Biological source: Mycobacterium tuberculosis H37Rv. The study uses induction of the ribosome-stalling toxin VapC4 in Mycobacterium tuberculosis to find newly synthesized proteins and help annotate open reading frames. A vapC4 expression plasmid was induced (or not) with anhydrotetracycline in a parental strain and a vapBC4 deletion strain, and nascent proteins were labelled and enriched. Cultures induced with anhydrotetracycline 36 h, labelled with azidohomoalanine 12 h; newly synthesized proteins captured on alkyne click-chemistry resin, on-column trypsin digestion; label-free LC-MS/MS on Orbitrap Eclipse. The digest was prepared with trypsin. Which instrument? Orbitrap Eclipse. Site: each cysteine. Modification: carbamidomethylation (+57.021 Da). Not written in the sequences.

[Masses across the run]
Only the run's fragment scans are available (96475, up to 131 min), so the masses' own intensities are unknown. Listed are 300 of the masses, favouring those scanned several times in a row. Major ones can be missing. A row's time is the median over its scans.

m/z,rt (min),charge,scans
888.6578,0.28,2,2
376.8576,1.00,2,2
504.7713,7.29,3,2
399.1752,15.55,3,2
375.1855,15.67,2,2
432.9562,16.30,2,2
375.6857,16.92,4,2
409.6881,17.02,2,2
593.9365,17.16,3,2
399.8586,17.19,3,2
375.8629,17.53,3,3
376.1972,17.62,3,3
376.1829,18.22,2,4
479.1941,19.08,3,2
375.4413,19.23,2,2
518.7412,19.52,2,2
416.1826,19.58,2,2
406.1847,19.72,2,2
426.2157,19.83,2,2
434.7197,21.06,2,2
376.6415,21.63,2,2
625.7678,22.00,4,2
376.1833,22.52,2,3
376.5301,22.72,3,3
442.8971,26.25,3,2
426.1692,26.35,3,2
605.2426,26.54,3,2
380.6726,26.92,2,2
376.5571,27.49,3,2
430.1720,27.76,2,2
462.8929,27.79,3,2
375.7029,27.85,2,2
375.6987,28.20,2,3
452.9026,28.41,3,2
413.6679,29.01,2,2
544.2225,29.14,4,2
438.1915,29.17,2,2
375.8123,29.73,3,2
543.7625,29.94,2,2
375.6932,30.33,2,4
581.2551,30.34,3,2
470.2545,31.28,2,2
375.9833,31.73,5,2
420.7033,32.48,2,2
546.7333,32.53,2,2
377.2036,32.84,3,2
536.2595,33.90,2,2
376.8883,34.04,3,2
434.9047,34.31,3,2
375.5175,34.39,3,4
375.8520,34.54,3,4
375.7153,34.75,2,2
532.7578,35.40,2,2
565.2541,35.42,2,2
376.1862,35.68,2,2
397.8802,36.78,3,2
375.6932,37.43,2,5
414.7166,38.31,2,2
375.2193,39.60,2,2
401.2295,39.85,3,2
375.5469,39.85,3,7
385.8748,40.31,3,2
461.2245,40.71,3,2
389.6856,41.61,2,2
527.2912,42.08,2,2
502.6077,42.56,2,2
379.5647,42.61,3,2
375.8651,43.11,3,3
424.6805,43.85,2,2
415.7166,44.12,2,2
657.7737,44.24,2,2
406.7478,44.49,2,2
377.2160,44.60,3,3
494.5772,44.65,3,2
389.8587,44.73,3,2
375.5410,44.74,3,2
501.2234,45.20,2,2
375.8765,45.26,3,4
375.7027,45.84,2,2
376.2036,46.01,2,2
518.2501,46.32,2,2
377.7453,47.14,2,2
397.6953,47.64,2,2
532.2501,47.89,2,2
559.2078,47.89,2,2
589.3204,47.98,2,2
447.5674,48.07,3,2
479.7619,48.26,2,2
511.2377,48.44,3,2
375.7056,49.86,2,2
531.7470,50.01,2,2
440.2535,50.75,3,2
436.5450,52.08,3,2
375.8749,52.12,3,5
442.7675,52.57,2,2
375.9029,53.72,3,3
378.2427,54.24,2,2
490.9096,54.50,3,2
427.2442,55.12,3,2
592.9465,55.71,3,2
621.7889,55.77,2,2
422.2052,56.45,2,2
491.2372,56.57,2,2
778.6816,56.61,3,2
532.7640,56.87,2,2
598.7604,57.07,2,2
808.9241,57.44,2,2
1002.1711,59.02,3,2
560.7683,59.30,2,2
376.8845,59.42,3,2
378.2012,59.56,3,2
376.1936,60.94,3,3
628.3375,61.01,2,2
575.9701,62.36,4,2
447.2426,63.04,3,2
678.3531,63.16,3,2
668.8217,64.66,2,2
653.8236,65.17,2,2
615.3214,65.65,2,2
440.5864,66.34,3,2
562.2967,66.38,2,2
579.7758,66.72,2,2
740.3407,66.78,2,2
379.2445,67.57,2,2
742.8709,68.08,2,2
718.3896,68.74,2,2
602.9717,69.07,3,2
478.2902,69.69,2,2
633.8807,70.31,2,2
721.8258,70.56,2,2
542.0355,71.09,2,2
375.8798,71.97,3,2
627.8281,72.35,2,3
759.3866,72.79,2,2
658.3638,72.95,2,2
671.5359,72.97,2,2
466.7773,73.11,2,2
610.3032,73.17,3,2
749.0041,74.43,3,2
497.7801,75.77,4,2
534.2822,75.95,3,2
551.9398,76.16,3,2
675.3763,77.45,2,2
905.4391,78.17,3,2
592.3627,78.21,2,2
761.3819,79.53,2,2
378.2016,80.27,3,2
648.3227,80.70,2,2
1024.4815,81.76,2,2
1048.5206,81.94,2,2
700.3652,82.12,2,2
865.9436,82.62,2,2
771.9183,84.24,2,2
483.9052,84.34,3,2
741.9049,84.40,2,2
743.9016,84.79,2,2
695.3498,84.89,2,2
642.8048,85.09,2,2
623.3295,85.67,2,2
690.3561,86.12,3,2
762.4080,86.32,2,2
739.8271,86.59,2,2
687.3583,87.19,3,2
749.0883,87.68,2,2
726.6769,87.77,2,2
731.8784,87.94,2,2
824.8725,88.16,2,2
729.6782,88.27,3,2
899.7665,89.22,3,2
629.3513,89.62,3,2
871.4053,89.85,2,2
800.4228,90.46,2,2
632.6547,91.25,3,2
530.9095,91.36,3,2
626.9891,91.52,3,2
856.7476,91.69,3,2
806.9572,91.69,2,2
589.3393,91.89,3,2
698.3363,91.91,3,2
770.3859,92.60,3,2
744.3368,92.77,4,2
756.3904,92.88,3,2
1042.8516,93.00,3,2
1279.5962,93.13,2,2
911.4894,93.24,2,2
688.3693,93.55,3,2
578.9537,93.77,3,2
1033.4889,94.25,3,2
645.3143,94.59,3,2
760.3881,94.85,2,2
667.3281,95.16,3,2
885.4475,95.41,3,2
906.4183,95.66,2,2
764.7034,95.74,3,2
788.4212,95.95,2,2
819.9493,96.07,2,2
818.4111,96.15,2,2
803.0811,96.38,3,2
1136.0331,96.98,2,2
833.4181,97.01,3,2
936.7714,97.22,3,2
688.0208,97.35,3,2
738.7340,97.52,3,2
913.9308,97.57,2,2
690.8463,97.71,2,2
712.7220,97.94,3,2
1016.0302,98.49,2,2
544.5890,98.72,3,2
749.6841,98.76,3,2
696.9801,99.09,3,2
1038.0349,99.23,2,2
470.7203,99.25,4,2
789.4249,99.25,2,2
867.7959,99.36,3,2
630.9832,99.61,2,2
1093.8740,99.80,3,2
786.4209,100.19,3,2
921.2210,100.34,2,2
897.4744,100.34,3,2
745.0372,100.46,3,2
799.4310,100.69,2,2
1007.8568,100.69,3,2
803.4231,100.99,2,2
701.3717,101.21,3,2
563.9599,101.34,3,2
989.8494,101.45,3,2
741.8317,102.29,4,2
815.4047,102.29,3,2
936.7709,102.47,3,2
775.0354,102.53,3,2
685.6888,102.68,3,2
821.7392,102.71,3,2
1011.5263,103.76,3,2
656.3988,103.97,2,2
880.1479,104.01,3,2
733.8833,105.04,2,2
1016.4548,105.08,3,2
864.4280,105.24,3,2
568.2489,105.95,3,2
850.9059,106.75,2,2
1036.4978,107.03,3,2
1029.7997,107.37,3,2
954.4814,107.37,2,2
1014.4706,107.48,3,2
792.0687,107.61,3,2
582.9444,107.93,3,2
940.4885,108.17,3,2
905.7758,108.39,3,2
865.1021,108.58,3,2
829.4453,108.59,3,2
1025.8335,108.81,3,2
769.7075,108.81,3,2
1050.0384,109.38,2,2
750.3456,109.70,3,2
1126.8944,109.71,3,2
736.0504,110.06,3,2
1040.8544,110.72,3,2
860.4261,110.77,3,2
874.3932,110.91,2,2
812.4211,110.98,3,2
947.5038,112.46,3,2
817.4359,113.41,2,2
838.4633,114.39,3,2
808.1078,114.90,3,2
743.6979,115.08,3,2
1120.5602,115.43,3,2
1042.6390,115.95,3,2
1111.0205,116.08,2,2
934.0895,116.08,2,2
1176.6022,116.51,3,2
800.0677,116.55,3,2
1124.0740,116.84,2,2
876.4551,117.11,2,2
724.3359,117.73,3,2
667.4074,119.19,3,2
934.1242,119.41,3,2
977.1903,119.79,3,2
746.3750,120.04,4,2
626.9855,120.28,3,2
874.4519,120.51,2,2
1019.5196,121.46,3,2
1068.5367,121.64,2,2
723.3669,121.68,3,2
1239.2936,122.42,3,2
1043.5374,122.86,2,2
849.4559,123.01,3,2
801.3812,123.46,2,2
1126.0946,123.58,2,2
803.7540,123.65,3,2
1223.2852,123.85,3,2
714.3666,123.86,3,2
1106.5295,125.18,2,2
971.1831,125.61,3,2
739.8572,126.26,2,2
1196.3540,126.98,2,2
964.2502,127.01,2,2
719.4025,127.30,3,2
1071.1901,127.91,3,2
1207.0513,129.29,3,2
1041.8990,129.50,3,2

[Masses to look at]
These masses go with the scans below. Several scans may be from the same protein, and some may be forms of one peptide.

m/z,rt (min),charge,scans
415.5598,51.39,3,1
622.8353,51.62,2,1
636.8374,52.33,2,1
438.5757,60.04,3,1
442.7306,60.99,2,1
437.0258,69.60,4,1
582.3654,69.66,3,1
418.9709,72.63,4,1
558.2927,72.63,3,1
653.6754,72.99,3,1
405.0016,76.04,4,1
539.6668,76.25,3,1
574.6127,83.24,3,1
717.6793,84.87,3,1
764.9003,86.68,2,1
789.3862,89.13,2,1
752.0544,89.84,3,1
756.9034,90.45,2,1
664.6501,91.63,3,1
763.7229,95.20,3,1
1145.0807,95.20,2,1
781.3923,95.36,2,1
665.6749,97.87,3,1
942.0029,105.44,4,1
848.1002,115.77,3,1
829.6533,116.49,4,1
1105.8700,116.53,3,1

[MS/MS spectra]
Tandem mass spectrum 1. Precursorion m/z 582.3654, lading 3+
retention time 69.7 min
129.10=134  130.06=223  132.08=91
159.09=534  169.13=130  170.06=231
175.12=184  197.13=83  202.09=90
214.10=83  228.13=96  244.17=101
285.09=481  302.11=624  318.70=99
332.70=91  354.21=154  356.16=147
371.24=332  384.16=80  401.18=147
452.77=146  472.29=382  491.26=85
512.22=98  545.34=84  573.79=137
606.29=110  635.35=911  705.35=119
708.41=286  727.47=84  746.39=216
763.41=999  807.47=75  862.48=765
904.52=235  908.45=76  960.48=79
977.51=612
Best hit: KRHEILQLELLKPK
Certainty: 0.60
Source protein: Probable conserved ATP-binding protein ABC transporter (Rv1463, O53154), if the peptide is right
Explained peaks: 244.17 y2; 727.47 y6; 332.70 b5++; 129.10 y1-H2O
Likely interfering peptide: WDVQYTPVR [z=2] - 175.12 y1; 302.11 b2; 371.24 y3; 401.18 b3; 472.29 y4; 635.35 y5; 763.41 y6; 862.48 y7; 977.51 y8

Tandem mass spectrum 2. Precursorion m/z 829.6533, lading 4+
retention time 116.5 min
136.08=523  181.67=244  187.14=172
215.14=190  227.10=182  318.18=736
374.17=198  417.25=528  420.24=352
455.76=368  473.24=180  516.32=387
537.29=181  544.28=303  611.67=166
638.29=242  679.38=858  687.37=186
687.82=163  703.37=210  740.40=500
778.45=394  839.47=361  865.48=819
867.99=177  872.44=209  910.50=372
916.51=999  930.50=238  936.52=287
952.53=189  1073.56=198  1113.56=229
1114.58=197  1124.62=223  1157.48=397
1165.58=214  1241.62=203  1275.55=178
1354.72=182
Best hit: LTPEFVAPVVAYLCTEECADNASVYVVGGGK
Certainty: 0.90
Source protein: Putative short-chain type dehydrogenase/reductase Rv0148 (Rv0148, P96825)
Explained peaks: 318.18 y4; 417.25 y5; 516.32 y6; 679.38 y7; 778.45 y8; 865.48 y9; 936.52 y10; 1165.58 y12; 215.14 b2; 687.37 b6; 740.40 b7-H2O; 187.14 a2; 227.10 int. PE; 374.17 int. PEF; 473.24 int. PEFV; 544.28 int. PEFVA; 136.08 imm(Y)

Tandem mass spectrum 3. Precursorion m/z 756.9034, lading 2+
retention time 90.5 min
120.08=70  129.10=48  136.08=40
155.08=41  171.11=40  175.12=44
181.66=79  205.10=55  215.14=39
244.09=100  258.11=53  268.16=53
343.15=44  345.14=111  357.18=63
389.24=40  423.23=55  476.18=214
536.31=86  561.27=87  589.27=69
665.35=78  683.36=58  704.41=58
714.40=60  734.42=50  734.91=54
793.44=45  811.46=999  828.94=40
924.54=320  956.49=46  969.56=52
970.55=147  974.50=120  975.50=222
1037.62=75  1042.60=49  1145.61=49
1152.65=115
Best hit: MTQDILPPEVLEK
Certainty: 0.99
Source protein: Putative short-chain type dehydrogenase/reductase Rv0148 (Rv0148, P96825)
Explained peaks: 389.24 y3; 714.40 y6; 811.46 y7; 924.54 y8; 1037.62 y9; 1152.65 y10; 476.18 b4; 589.27 b5; 129.10 y1-H2O; 793.44 y7-H2O; 343.15 b3-H2O; 205.10 a2; 561.27 a5; 244.09 int. QD; 345.14 int. TQD; 357.18 int. QDI; 423.23 int. PPEV; 536.31 int. PPEVL; 665.35 int. PPEVLE

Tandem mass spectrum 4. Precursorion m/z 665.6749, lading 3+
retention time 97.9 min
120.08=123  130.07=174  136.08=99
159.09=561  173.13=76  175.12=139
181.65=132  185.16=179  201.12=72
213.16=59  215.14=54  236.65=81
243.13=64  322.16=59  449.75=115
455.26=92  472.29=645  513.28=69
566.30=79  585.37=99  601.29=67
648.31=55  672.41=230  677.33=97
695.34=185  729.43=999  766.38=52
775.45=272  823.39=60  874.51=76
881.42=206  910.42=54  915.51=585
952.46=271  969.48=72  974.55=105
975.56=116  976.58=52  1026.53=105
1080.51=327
Best hit: LVDHTEWAQWGSLPSLR
Certainty: 0.99
Source protein: Uncharacterized protein Rv0477 (Rv0477, P9WKV9)
Explained peaks: 175.12 y1; 472.29 y4; 236.65 y4++; 585.37 y5; 672.41 y6; 729.43 y7; 915.51 y8; 213.16 b2; 566.30 b5; 695.34 b6; 881.42 b7; 952.46 b8; 1080.51 b9; 455.26 y4-NH3; 449.75 y8-NH3++; 1026.53 y9-NH3; 513.28 y9-H2O++; 677.33 b6-H2O; 185.16 a2; 173.13 int. SL-CO; 201.12 int. SL; 159.09 imm(W)

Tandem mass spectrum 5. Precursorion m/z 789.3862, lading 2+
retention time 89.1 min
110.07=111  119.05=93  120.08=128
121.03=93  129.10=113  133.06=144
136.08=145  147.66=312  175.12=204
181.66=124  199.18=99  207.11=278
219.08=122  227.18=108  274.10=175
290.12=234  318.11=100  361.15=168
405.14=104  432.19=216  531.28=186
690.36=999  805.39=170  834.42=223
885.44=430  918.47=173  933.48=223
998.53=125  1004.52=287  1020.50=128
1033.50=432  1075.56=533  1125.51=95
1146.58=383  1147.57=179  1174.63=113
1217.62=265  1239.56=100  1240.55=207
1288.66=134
Best hit: AAM(+15.99)AALDIDPAFAER
Certainty: 0.99
Source protein: Probable conserved ATP-binding protein ABC transporter (Rv1463, O53154)
Explained peaks: 175.12 y1; 690.36 y6; 805.39 y7; 918.47 y8; 1033.50 y9; 1146.58 y10; 1217.62 y11; 1288.66 y12; 290.12 b3; 361.15 b4; 432.19 b5; 219.08 int. AM(+15.99); 120.08 imm(F)
Likely interfering peptide: SGEMVAAVMQEGLTR [z=2] - 274.10 b3; 405.14 b4; 834.42 y7; 933.48 y8; 1004.52 y9; 1075.56 y10; 1174.63 y11

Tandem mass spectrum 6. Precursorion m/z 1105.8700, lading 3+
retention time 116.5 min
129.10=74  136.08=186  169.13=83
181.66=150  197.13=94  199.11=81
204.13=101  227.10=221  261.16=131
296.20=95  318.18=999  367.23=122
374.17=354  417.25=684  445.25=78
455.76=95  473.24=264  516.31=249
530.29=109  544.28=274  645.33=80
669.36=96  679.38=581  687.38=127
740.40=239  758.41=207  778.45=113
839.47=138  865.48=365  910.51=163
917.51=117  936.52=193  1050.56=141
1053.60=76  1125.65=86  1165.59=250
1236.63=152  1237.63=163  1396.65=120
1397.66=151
Same neutral mass as scan 2, at another charge and at about the same time. Recurring here: that scan's y4, y5, y6, y7, y8, y9, y10 and y12.
Best hit: LTPEFVAPVVAYLCTEECADNASVYVVGGGK
Certainty: 0.99
Source protein: Putative short-chain type dehydrogenase/reductase Rv0148 (Rv0148, P96825)
Explained peaks: 204.13 y2; 261.16 y3; 318.18 y4; 417.25 y5; 516.31 y6; 679.38 y7; 778.45 y8; 865.48 y9; 936.52 y10; 1050.56 y11; 1165.59 y12; 1236.63 y13; 1396.65 y14; 687.38 b6; 758.41 b7; 1053.60 b10; 129.10 y1-H2O; 197.13 b2-H2O; 669.36 b6-H2O; 740.40 b7-H2O; 199.11 int. TP; 227.10 int. PE; 296.20 int. PVV; 367.23 int. VAPV; 374.17 int. PEF; 473.24 int. PEFV; 530.29 int. PVVAY; 544.28 int. PEFVA; 136.08 imm(Y); 1237.63 y13 isotope; 1397.66 y14 isotope

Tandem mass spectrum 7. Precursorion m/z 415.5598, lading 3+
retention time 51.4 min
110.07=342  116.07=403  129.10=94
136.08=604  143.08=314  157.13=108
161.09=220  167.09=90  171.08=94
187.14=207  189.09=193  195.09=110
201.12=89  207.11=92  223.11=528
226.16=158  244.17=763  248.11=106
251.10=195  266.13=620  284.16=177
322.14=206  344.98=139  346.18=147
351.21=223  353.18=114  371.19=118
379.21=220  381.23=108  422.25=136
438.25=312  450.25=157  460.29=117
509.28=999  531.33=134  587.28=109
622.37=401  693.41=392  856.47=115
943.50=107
Best hit: STLSYAIAGHPK
Certainty: 0.99
Source protein: Probable conserved ATP-binding protein ABC transporter (Rv1463, O53154)
Explained peaks: 244.17 y2; 381.23 y3; 438.25 y4; 509.28 y5; 622.37 y6; 693.41 y7; 856.47 y8; 943.50 y9; 189.09 b2; 129.10 y1-H2O; 226.16 y2-H2O; 171.08 b2-H2O; 284.16 b3-H2O; 371.19 b4-H2O; 161.09 a2; 167.09 int. GH-CO; 195.09 int. GH; 201.12 int. LS; 223.11 int. SY-CO; 251.10 int. SY; 266.13 int. AGH; 322.14 int. SYA; 379.21 int. IAGH; 110.07 imm(H); 136.08 imm(Y)

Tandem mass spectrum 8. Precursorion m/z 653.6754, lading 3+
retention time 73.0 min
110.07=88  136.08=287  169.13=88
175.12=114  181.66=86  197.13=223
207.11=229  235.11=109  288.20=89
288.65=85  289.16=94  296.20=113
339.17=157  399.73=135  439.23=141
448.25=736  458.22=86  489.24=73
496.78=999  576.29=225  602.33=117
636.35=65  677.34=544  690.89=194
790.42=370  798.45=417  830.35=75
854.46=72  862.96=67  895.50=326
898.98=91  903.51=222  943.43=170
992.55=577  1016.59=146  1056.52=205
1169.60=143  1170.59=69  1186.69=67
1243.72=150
Best hit: YAESQHGGILLITHYTR
Certainty: 0.99
Source protein: Probable conserved ATP-binding protein ABC transporter (Rv1463, O53154)
Explained peaks: 175.12 y1; 439.23 y3; 576.29 y4; 288.65 y4++; 677.34 y5; 339.17 y5++; 790.42 y6; 903.51 y7; 1016.59 y8; 1186.69 y10; 1243.72 y11; 690.89 y12++; 862.96 y15++; 235.11 b2; 830.35 b8; 943.43 b9; 1056.52 b10; 1169.60 b11; 207.11 a2; 110.07 imm(H); 136.08 imm(Y)
Likely interfering peptide: LTVPPPVIAENR [z=2] - 289.16 y2; 489.24 y4; 602.33 y5; 798.45 y7; 895.50 y8; 992.55 y9

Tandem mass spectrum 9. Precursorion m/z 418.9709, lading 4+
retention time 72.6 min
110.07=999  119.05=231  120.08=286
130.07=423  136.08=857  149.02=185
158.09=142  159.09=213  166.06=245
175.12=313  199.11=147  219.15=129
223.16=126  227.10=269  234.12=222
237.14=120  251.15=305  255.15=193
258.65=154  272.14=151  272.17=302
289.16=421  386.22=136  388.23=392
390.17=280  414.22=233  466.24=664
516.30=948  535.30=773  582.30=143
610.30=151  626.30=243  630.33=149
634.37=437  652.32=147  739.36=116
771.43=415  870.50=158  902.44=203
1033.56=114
Best hit: YIHPEYVHVFVGGR
Certainty: 0.99
Source protein: Probable conserved ATP-binding protein ABC transporter (Rv1463, O53154)
Explained peaks: 175.12 y1; 289.16 y3; 388.23 y4; 535.30 y5; 634.37 y6; 771.43 y7; 386.22 y7++; 870.50 y8; 1033.56 y9; 630.33 y11++; 466.24 y12+++; 414.22 b3; 902.44 b7; 158.09 y1-NH3; 272.14 y3-NH3; 199.11 int. PE-CO; 223.16 int. IH-CO; 227.10 int. PE; 237.14 int. VH; 251.15 int. IH; 390.17 int. PEY; 626.30 int. PEYVH; 110.07 imm(H); 120.08 imm(F); 136.08 imm(Y)

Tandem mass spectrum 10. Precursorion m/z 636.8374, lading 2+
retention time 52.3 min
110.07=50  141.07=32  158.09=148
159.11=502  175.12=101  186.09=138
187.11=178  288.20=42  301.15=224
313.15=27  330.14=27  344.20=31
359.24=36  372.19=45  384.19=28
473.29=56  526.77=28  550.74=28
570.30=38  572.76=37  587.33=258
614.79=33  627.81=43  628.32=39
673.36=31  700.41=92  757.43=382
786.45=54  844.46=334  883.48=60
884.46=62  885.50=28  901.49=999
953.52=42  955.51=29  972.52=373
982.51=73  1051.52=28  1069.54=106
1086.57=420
Best hit: SVNAGSGINNALR
Certainty: 0.99
Source protein: PE family protein (PPE60, A0A0U0QNM7)
Explained peaks: 175.12 y1; 288.20 y2; 359.24 y3; 473.29 y4; 587.33 y5; 700.41 y6; 757.43 y7; 844.46 y8; 901.49 y9; 972.52 y10; 1086.57 y11; 187.11 b2; 301.15 b3; 372.19 b4; 158.09 y1-NH3; 570.30 y5-NH3; 883.48 y9-H2O; 884.46 y9-NH3; 1069.54 y11-NH3; 159.11 a2; 344.20 a4; 628.32 parent-NH3++; 186.09 int. NA; 330.14 int. NAGS

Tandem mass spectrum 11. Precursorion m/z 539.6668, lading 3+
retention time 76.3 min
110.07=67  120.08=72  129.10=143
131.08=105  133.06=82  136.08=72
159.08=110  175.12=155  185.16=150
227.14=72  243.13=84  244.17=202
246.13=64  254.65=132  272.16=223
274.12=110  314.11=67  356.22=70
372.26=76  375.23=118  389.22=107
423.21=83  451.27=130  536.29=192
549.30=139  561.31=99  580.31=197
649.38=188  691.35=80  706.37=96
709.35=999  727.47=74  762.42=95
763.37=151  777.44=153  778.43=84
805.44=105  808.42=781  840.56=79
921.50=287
Best hit: RHEILQLELLKPK
Certainty: 0.99
Source protein: Probable conserved ATP-binding protein ABC transporter (Rv1463, O53154)
Explained peaks: 244.17 y2; 372.26 y3; 727.47 y6; 840.56 y7; 423.21 b3; 536.29 b4; 649.38 b5; 777.44 b6; 389.22 b6++; 129.10 y1-H2O; 227.14 y2-NH3; 356.22 int. EIL; 110.07 imm(H)
Likely interfering peptide: SALVEEYLR [z=2] - 159.08 b2; 175.12 y1; 272.16 b3; 451.27 y3; 580.31 y4; 709.35 y5; 808.42 y6; 921.50 y7

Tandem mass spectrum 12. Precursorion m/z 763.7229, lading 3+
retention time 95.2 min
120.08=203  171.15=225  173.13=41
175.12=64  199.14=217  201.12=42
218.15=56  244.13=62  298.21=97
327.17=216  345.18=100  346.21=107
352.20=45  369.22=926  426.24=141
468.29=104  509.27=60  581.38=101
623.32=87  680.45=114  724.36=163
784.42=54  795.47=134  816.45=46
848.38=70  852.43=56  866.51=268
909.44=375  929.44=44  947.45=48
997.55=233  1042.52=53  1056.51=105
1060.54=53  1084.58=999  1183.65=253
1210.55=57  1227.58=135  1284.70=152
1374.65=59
Best hit: VVVATSTSGLFGNFGQTNYGAAK
Certainty: 0.99
Source protein: Putative short-chain type dehydrogenase/reductase Rv0148 (Rv0148, P96825)
Explained peaks: 218.15 y2; 346.21 y4; 509.27 y5; 623.32 y6; 724.36 y7; 852.43 y8; 909.44 y9; 1056.51 y10; 1227.58 y12; 1374.65 y13; 199.14 b2; 298.21 b3; 201.12 y2-NH3; 1210.55 y12-NH3; 784.42 b9-H2O; 171.15 a2; 120.08 imm(F)
Likely interfering peptide: SGVTVSMADVLVPPR [z=2] - 175.12 y1; 244.13 b3; 345.18 b4; 369.22 y3; 468.29 y4; 581.38 y5; 680.45 y6; 795.47 y7; 848.38 b9; 866.51 y8; 947.45 b10; 997.55 y9; 1060.54 b11; 1084.58 y10; 1183.65 y11; 1284.70 y12

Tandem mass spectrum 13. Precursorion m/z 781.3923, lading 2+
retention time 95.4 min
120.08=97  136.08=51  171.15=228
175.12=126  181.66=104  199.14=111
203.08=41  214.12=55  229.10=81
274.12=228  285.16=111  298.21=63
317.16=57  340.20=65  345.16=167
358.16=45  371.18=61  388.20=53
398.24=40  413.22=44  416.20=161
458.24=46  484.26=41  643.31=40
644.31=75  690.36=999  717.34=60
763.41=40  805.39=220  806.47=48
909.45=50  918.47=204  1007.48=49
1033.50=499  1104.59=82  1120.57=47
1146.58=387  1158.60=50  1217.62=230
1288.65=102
Compared with scan 5, the neutral mass is about 15.99 Da lighter. Recurring here: that scan's y1, y6, y7, y8, y9, y10, y11 and y12. Moved by the same mass: scan 5's b3 to 274.12, b4 to 345.16, b5 to 416.20.
Best hit: AAMAALDIDPAFAER
Certainty: 0.99
Source protein: Probable conserved ATP-binding protein ABC transporter (Rv1463, O53154)
Explained peaks: 175.12 y1; 690.36 y6; 805.39 y7; 918.47 y8; 1033.50 y9; 1146.58 y10; 1217.62 y11; 1288.65 y12; 274.12 b3; 345.16 b4; 416.20 b5; 644.31 b7; 317.16 a4; 388.20 a5; 203.08 int. AM; 120.08 imm(F)

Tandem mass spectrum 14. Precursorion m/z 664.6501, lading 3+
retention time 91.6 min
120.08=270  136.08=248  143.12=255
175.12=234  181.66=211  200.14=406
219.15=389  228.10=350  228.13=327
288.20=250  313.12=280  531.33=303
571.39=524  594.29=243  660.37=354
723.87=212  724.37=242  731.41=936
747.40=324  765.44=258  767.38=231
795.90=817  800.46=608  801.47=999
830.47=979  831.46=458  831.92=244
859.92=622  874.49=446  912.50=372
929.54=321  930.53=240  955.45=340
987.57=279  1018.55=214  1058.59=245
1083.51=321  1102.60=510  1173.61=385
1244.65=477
Best hit: DGTGAGSAMADEVVAEIRDK
Certainty: 0.99
Source protein: Putative short-chain type dehydrogenase/reductase Rv0148 (Rv0148, P96825)
Explained peaks: 531.33 y4; 660.37 y5; 731.41 y6; 830.47 y7; 929.54 y8; 1058.59 y9; 1173.61 y10; 1244.65 y11; 723.87 y13++; 767.38 y14++; 795.90 y15++; 859.92 y17++; 313.12 b4-H2O; 724.37 y13++ isotope

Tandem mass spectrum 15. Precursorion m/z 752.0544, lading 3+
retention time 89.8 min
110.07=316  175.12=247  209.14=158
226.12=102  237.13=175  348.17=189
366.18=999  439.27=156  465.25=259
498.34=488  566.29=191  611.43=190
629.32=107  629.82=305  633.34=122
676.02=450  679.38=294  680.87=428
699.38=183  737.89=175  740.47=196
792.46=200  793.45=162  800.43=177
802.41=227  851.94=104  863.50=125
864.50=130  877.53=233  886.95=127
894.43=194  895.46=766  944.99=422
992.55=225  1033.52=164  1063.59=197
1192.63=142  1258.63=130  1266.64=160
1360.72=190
Best hit: DLHVSVENPAEADHEIPILR
Certainty: 0.99
Source protein: Probable conserved ATP-binding protein ABC transporter (Rv1463, O53154)
Explained peaks: 175.12 y1; 498.34 y4; 611.43 y5; 740.47 y6; 877.53 y7; 439.27 y7++; 992.55 y8; 1063.59 y9; 1192.63 y10; 1360.72 y12; 680.87 y12++; 737.89 y13++; 802.41 y14++; 851.94 y15++; 895.46 y16++; 944.99 y17++; 676.02 y18+++; 366.18 b3; 465.25 b4; 894.43 b8; 886.95 y16-NH3++; 348.17 b3-H2O; 633.34 b6-H2O; 209.14 int. HV-CO; 237.13 int. HV; 110.07 imm(H)

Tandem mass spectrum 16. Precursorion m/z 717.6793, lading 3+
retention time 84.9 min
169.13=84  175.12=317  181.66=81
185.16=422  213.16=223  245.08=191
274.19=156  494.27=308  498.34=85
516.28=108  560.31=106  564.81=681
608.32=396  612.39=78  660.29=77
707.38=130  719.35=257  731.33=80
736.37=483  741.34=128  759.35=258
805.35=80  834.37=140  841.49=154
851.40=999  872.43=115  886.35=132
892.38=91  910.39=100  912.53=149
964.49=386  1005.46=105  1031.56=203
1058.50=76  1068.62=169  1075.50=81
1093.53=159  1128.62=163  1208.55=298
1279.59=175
Best hit: IVESGGSELADELDQNGYVR
Certainty: 0.99
Source protein: Probable conserved ATP-binding protein ABC transporter (Rv1463, O53154)
Explained peaks: 175.12 y1; 274.19 y2; 494.27 y4; 608.32 y5; 736.37 y6; 851.40 y7; 964.49 y8; 1093.53 y9; 1208.55 y10; 1279.59 y11; 213.16 b2; 759.35 b8; 872.43 b9; 1058.50 b11; 719.35 y6-NH3; 834.37 y7-NH3; 741.34 b8-H2O; 185.16 a2; 245.08 int. DE
Likely interfering peptide: SIPHSGEDSIPPNLFVSAQR [z=3] - 560.31 y5; 707.38 y6; 910.39 b9; 1031.56 y9; 1128.62 y10

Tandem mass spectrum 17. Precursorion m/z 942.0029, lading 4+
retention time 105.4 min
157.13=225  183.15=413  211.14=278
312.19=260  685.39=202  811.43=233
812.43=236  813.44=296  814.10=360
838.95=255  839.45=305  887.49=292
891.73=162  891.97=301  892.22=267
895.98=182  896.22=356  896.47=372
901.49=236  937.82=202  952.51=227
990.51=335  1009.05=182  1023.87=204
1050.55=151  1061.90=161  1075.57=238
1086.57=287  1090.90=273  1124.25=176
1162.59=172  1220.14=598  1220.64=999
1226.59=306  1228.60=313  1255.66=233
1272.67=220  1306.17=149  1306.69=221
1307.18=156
Best hit: ALPLTSLTSAAQTAPGHMLGGLPLGHSVNAGSGINNALR
Certainty: 0.90
Source protein: PE family protein (PPE60, A0A0U0QNM7)
Explained peaks: 901.49 y9; 1086.57 y11; 1272.67 y13; 838.95 y17++; 952.51 y20++; 1009.05 y21++; 1220.14 y25++; 1255.66 y26++; 1306.17 y27++; 1023.87 y32+++; 1124.25 y35+++; 895.98 y37++++; 157.13 a2; 312.19 int. PLT; 839.45 y17++ isotope; 896.22 y37++++ isotope; 896.47 y37++++ 2nd isotope; 1220.64 y25++ isotope

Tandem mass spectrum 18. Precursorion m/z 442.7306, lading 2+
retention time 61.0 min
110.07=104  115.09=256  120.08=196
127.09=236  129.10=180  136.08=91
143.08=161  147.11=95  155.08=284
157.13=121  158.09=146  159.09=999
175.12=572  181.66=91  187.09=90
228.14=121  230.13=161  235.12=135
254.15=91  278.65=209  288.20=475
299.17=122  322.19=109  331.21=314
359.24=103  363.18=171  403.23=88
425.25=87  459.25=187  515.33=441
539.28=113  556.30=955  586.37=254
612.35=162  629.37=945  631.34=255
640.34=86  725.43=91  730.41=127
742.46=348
Best hit: AAWPHFR
Certainty: 0.98
Source protein: Putative short-chain type dehydrogenase/reductase Rv0148 (Rv0148, P96825)
Explained peaks: 175.12 y1; 322.19 y2; 459.25 y3; 556.30 y4; 278.65 y4++; 143.08 b2; 158.09 y1-NH3; 539.28 y4-NH3; 363.18 y5-NH3++; 115.09 a2; 235.12 int. PH; 110.07 imm(H); 120.08 imm(F); 159.09 imm(W)
Likely interfering peptide: GPVLDDLR [z=2] - 155.08 b2; 254.15 b3; 288.20 y2; 403.23 y3; 631.34 y5; 730.41 y6

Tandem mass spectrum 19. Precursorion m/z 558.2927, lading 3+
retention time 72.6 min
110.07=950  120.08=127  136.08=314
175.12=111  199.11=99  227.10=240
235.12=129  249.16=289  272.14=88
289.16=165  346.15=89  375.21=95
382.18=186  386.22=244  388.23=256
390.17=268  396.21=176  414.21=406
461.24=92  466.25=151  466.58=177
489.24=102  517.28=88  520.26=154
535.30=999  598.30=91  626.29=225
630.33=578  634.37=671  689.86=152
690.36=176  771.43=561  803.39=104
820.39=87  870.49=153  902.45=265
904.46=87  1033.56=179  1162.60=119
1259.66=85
Same neutral mass as scan 9, in a different charge state and at about the same time. Shared peaks include that scan's y5, y6, y7, y7++, y8, y9, y11++ and y12+++.
Best hit: YIHPEYVHVFVGGR
Certainty: 0.99
Source protein: Probable conserved ATP-binding protein ABC transporter (Rv1463, O53154)
Explained peaks: 175.12 y1; 289.16 y3; 388.23 y4; 535.30 y5; 634.37 y6; 771.43 y7; 386.22 y7++; 870.49 y8; 1033.56 y9; 517.28 y9++; 1162.60 y10; 1259.66 y11; 630.33 y11++; 466.25 y12+++; 414.21 b3; 902.45 b7; 520.26 b8++; 272.14 y3-NH3; 689.86 y12-H2O++; 396.21 b3-H2O; 249.16 a2; 199.11 int. PE-CO; 227.10 int. PE; 235.12 int. HP; 390.17 int. PEY; 489.24 int. PEYV; 626.29 int. PEYVH; 110.07 imm(H); 120.08 imm(F); 136.08 imm(Y); 466.58 y12+++ isotope; 690.36 y12-H2O++ isotope

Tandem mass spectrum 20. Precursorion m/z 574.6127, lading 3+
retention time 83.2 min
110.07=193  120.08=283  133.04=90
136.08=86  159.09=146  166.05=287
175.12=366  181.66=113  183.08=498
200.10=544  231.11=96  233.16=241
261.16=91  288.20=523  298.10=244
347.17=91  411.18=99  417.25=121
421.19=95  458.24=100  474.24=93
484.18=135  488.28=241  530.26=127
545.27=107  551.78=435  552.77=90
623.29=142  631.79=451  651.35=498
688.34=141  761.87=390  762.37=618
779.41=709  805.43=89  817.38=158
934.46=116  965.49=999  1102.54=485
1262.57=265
Best hit: AQFICHWQYAEIR
Certainty: 0.99
Source protein: Uncharacterized protein Rv0477 (Rv0477, P9WKV9)
Explained peaks: 175.12 y1; 288.20 y2; 417.25 y3; 488.28 y4; 651.35 y5; 779.41 y6; 965.49 y7; 1102.54 y8; 551.78 y8++; 1262.57 y9; 631.79 y9++; 688.34 y10++; 761.87 y11++; 200.10 b2; 347.17 b3; 474.24 y7-H2O++; 817.38 y12-NH3++; 183.08 b2-NH3; 233.16 int. FI-CO; 261.16 int. FI; 298.10 int. CH; 411.18 int. ICH; 421.19 int. FIC; 484.18 int. CHW; 110.07 imm(H); 120.08 imm(F); 133.04 imm(C(cam)); 136.08 imm(Y); 159.09 imm(W); 762.37 y11++ isotope

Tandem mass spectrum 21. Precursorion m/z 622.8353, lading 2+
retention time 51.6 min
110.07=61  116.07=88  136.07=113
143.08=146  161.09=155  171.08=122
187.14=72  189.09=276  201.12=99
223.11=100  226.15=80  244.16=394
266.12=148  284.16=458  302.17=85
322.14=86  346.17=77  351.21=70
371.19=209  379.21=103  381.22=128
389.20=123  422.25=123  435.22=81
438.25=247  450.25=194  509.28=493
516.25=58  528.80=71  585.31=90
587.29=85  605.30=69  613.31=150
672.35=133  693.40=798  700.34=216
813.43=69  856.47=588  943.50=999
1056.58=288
The same neutral mass as scan 7, at another charge and at about the same time. Recurring here: that scan's b2, y2, y3, y4, y5, y7, y8 and y9.
Best hit: STLSYAIAGHPK
Certainty: 0.99
Source protein: Probable conserved ATP-binding protein ABC transporter (Rv1463, O53154)
Explained peaks: 244.16 y2; 381.22 y3; 438.25 y4; 509.28 y5; 693.40 y7; 856.47 y8; 943.50 y9; 1056.58 y10; 528.80 y10++; 189.09 b2; 302.17 b3; 389.20 b4; 226.15 y2-H2O; 171.08 b2-H2O; 284.16 b3-H2O; 371.19 b4-H2O; 605.30 b6-H2O; 161.09 a2; 201.12 int. LS; 266.12 int. AGH; 322.14 int. SYA; 379.21 int. IAGH; 435.22 int. LSYA; 110.07 imm(H); 136.07 imm(Y)

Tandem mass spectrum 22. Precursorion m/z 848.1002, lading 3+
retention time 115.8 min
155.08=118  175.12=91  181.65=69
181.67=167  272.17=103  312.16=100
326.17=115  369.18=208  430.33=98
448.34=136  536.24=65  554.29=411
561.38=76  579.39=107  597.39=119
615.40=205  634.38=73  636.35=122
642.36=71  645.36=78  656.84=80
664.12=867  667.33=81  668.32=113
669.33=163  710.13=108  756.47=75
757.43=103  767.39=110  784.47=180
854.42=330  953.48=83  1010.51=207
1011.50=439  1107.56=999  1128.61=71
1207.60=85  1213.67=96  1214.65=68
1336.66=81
Best hit: AGLFLAM(+15.99)QYPVEVPGVSMSNFLR
Certainty: 0.90
Source protein: Probable conserved ATP-binding protein ABC transporter (Rv1463, O53154)
Explained peaks: 175.12 y1; 636.35 y5; 767.39 y6; 854.42 y7; 953.48 y8; 1010.51 y9; 1107.56 y10; 554.29 y10++; 1011.50 b9; 1336.66 b12; 155.08 int. PG; 326.17 int. PVE

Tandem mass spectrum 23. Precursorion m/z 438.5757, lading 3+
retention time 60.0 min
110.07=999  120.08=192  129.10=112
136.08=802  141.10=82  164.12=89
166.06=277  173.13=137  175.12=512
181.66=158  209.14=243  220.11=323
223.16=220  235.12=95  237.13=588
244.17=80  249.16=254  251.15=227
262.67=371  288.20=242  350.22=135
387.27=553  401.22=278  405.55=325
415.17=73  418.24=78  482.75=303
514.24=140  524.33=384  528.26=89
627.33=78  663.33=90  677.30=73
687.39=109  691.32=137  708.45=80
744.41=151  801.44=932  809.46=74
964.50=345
Best hit: VHLYGGYHVLR
Certainty: 0.99
Source protein: Putative short-chain type dehydrogenase/reductase Rv0148 (Rv0148, P96825)
Explained peaks: 175.12 y1; 288.20 y2; 387.27 y3; 524.33 y4; 262.67 y4++; 687.39 y5; 801.44 y7; 401.22 y7++; 964.50 y8; 482.75 y8++; 405.55 y10+++; 237.13 b2; 350.22 b3; 627.33 b6; 209.14 a2; 223.16 int. HL-CO; 251.15 int. HL; 415.17 int. GGYH; 110.07 imm(H); 136.08 imm(Y)

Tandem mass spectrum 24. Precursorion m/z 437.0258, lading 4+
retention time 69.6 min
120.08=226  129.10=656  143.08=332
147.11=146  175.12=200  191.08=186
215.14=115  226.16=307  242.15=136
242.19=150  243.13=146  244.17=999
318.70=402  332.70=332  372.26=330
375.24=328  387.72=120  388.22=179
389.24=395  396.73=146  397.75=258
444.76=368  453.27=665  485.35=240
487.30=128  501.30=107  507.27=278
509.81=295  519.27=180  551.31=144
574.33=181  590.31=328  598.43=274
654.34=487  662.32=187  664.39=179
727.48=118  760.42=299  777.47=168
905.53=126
Relative to scan 11, the neutral mass is about 128.10 Da heavier. The peaks in common include scan 11's y2, y3 and y6. Shifted by that mass, divided by the ion's charge: that scan's b3 to 551.31 (b4 here), b4 to 664.39 (b5 here), b5 to 777.47 (b6 here), b6 to 905.53 (b7 here), b6++ to 453.27 (b7++ here).
Best hit: KRHEILQLELLKPK
Certainty: 0.99
Source protein: Probable conserved ATP-binding protein ABC transporter (Rv1463, O53154)
Explained peaks: 147.11 y1; 244.17 y2; 372.26 y3; 485.35 y4; 598.43 y5; 727.48 y6; 551.31 b4; 664.39 b5; 332.70 b5++; 777.47 b6; 389.24 b6++; 905.53 b7; 453.27 b7++; 509.81 b8++; 574.33 b9++; 129.10 y1-H2O; 226.16 y2-H2O; 444.76 b7-NH3++; 215.14 int. EI-CO; 242.15 int. LQ; 242.19 int. LK; 243.13 int. EI

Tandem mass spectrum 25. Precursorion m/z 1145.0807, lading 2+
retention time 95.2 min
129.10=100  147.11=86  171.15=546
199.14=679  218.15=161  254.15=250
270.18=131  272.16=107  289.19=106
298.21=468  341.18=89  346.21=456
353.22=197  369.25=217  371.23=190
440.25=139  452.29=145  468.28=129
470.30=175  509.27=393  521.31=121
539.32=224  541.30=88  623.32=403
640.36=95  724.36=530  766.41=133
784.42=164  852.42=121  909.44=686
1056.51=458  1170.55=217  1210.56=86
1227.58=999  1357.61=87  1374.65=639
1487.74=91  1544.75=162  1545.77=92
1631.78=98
Same neutral mass as scan 12, in a different charge state and at about the same time. The peaks in common include scan 12's y5, y6, y7, y8, y9, y10, y12 and y13.
Best hit: VVVATSTSGLFGNFGQTNYGAAK
Certainty: 0.99
Source protein: Putative short-chain type dehydrogenase/reductase Rv0148 (Rv0148, P96825)
Explained peaks: 147.11 y1; 218.15 y2; 289.19 y3; 346.21 y4; 509.27 y5; 623.32 y6; 724.36 y7; 852.42 y8; 909.44 y9; 1056.51 y10; 1170.55 y11; 1227.58 y12; 1374.65 y13; 1487.74 y14; 1544.75 y15; 1631.78 y16; 199.14 b2; 298.21 b3; 369.25 b4; 470.30 b5; 129.10 y1-H2O; 272.16 y3-NH3; 1210.56 y12-NH3; 1357.61 y13-NH3; 452.29 b5-H2O; 539.32 b6-H2O; 640.36 b7-H2O; 784.42 b9-H2O; 171.15 a2; 270.18 int. VVA; 371.23 int. VVAT

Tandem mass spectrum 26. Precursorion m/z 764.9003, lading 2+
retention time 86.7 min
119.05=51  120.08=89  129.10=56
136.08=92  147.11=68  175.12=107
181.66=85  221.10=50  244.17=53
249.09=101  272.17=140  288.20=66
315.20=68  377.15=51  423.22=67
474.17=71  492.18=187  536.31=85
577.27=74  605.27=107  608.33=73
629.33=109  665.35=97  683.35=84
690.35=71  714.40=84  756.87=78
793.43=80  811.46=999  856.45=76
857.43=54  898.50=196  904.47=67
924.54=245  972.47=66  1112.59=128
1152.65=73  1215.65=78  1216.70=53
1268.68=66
Relative to scan 3, this peptide measures about 15.99 Da heavier. Shared peaks include scan 3's y7, y8 and y10. Shifted by that mass: scan 3's b4 to 492.18, b5 to 605.27.
Best hit: M(+15.99)TQDILPPEVLEK
Certainty: 0.99
Source protein: Putative short-chain type dehydrogenase/reductase Rv0148 (Rv0148, P96825)
Explained peaks: 147.11 y1; 811.46 y7; 924.54 y8; 1152.65 y10; 249.09 b2; 377.15 b3; 492.18 b4; 605.27 b5; 129.10 y1-H2O; 474.17 b4-H2O; 221.10 a2; 577.27 a5; 423.22 int. PPEV; 536.31 int. PPEVL; 665.35 int. PPEVLE

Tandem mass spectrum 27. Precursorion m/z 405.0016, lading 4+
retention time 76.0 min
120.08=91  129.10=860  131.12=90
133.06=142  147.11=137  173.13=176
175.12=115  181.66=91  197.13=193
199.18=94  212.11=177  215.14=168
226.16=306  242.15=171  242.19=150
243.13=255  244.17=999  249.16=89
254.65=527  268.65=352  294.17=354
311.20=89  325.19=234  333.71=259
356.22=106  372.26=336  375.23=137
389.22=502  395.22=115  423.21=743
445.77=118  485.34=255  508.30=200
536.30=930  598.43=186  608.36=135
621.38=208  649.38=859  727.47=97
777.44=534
The same neutral mass as scan 11, in a different charge state and at about the same time. Recurring here: that scan's b3, b4, b5, b6, b6++, y2, y3 and y6.
Best hit: RHEILQLELLKPK
Certainty: 0.99
Source protein: Probable conserved ATP-binding protein ABC transporter (Rv1463, O53154)
Explained peaks: 147.11 y1; 244.17 y2; 372.26 y3; 485.34 y4; 598.43 y5; 727.47 y6; 294.17 b2; 423.21 b3; 212.11 b3++; 536.30 b4; 268.65 b4++; 649.38 b5; 325.19 b5++; 777.44 b6; 389.22 b6++; 445.77 b7++; 129.10 y1-H2O; 226.16 y2-H2O; 395.22 a3; 508.30 a4; 621.38 a5; 215.14 int. EI-CO; 242.15 int. LQ; 242.19 int. LK; 243.13 int. EI; 356.22 int. EIL

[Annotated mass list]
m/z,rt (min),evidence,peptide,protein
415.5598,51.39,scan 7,STLSYAIAGHPK,Probable conserved ATP-binding protein ABC transporter (O53154)
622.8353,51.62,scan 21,STLSYAIAGHPK,Probable conserved ATP-binding protein ABC transporter (O53154)
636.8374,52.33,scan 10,SVNAGSGINNALR,PPE60
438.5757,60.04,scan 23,VHLYGGYHVLR,Rv0148
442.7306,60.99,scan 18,AAWPHFR,Rv0148
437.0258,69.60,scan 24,KRHEILQLELLKPK,Probable conserved ATP-binding protein ABC transporter (O53154)
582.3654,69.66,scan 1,KRHEILQLELLKPK (uncertain),"Probable conserved ATP-binding protein ABC transporter (O53154), if the peptide is right"
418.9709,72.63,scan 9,YIHPEYVHVFVGGR,Probable conserved ATP-binding protein ABC transporter (O53154)
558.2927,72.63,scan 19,YIHPEYVHVFVGGR,Probable conserved ATP-binding protein ABC transporter (O53154)
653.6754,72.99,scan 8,YAESQHGGILLITHYTR,Probable conserved ATP-binding protein ABC transporter (O53154)
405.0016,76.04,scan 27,RHEILQLELLKPK,Probable conserved ATP-binding protein ABC transporter (O53154)
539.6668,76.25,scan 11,RHEILQLELLKPK,Probable conserved ATP-binding protein ABC transporter (O53154)
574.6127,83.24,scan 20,AQFICHWQYAEIR,Rv0477
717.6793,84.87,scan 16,IVESGGSELADELDQNGYVR,Probable conserved ATP-binding protein ABC transporter (O53154)
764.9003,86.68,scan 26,M(+15.99)TQDILPPEVLEK,Rv0148
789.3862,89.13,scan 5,AAM(+15.99)AALDIDPAFAER,Probable conserved ATP-binding protein ABC transporter (O53154)
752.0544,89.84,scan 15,DLHVSVENPAEADHEIPILR,Probable conserved ATP-binding protein ABC transporter (O53154)
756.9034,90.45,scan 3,MTQDILPPEVLEK,Rv0148
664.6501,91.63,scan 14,DGTGAGSAMADEVVAEIRDK,Rv0148
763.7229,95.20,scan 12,VVVATSTSGLFGNFGQTNYGAAK,Rv0148
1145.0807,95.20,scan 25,VVVATSTSGLFGNFGQTNYGAAK,Rv0148
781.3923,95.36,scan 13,AAMAALDIDPAFAER,Probable conserved ATP-binding protein ABC transporter (O53154)
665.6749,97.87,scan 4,LVDHTEWAQWGSLPSLR,Rv0477
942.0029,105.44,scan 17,ALPLTSLTSAAQTAPGHMLGGLPLGHSVNAGSGINNALR,PPE60
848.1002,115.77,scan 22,AGLFLAM(+15.99)QYPVEVPGVSMSNFLR,Probable conserved ATP-binding protein ABC transporter (O53154)
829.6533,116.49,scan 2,LTPEFVAPVVAYLCTEECADNASVYVVGGGK,Rv0148
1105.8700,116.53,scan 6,LTPEFVAPVVAYLCTEECADNASVYVVGGGK,Rv0148

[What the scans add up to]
- Scans 2, 3, 6, 12, 14, 18, 23, 25 and 26: 6 peptides of Putative short-chain type dehydrogenase/reductase Rv0148 (Rv0148, P96825). These scans cover residues 43-62, 122-139, 146-168 and 200-243 of its 286 residues.
- Scans 4 and 20: 2 peptides of Uncharacterized protein Rv0477 (Rv0477, P9WKV9). These scans cover residues 45-61 and 101-113 of its 148 residues.
- Scans 5, 7, 8, 9, 11, 13, 15, 16, 19, 21, 22, 24 and 27: 9 peptides of Probable conserved ATP-binding protein ABC transporter (Rv1463, O53154). These scans cover residues 8-27, 50-61, 87-109, 131-145, 157-170, 196-212 and 216-249 of its 266 residues. Scan 1 may belong here too.
- Scans 10 and 17: 2 peptides of PE family protein (PPE60, A0A0U0QNM7). These scans cover residues 438-476 of its 491 residues.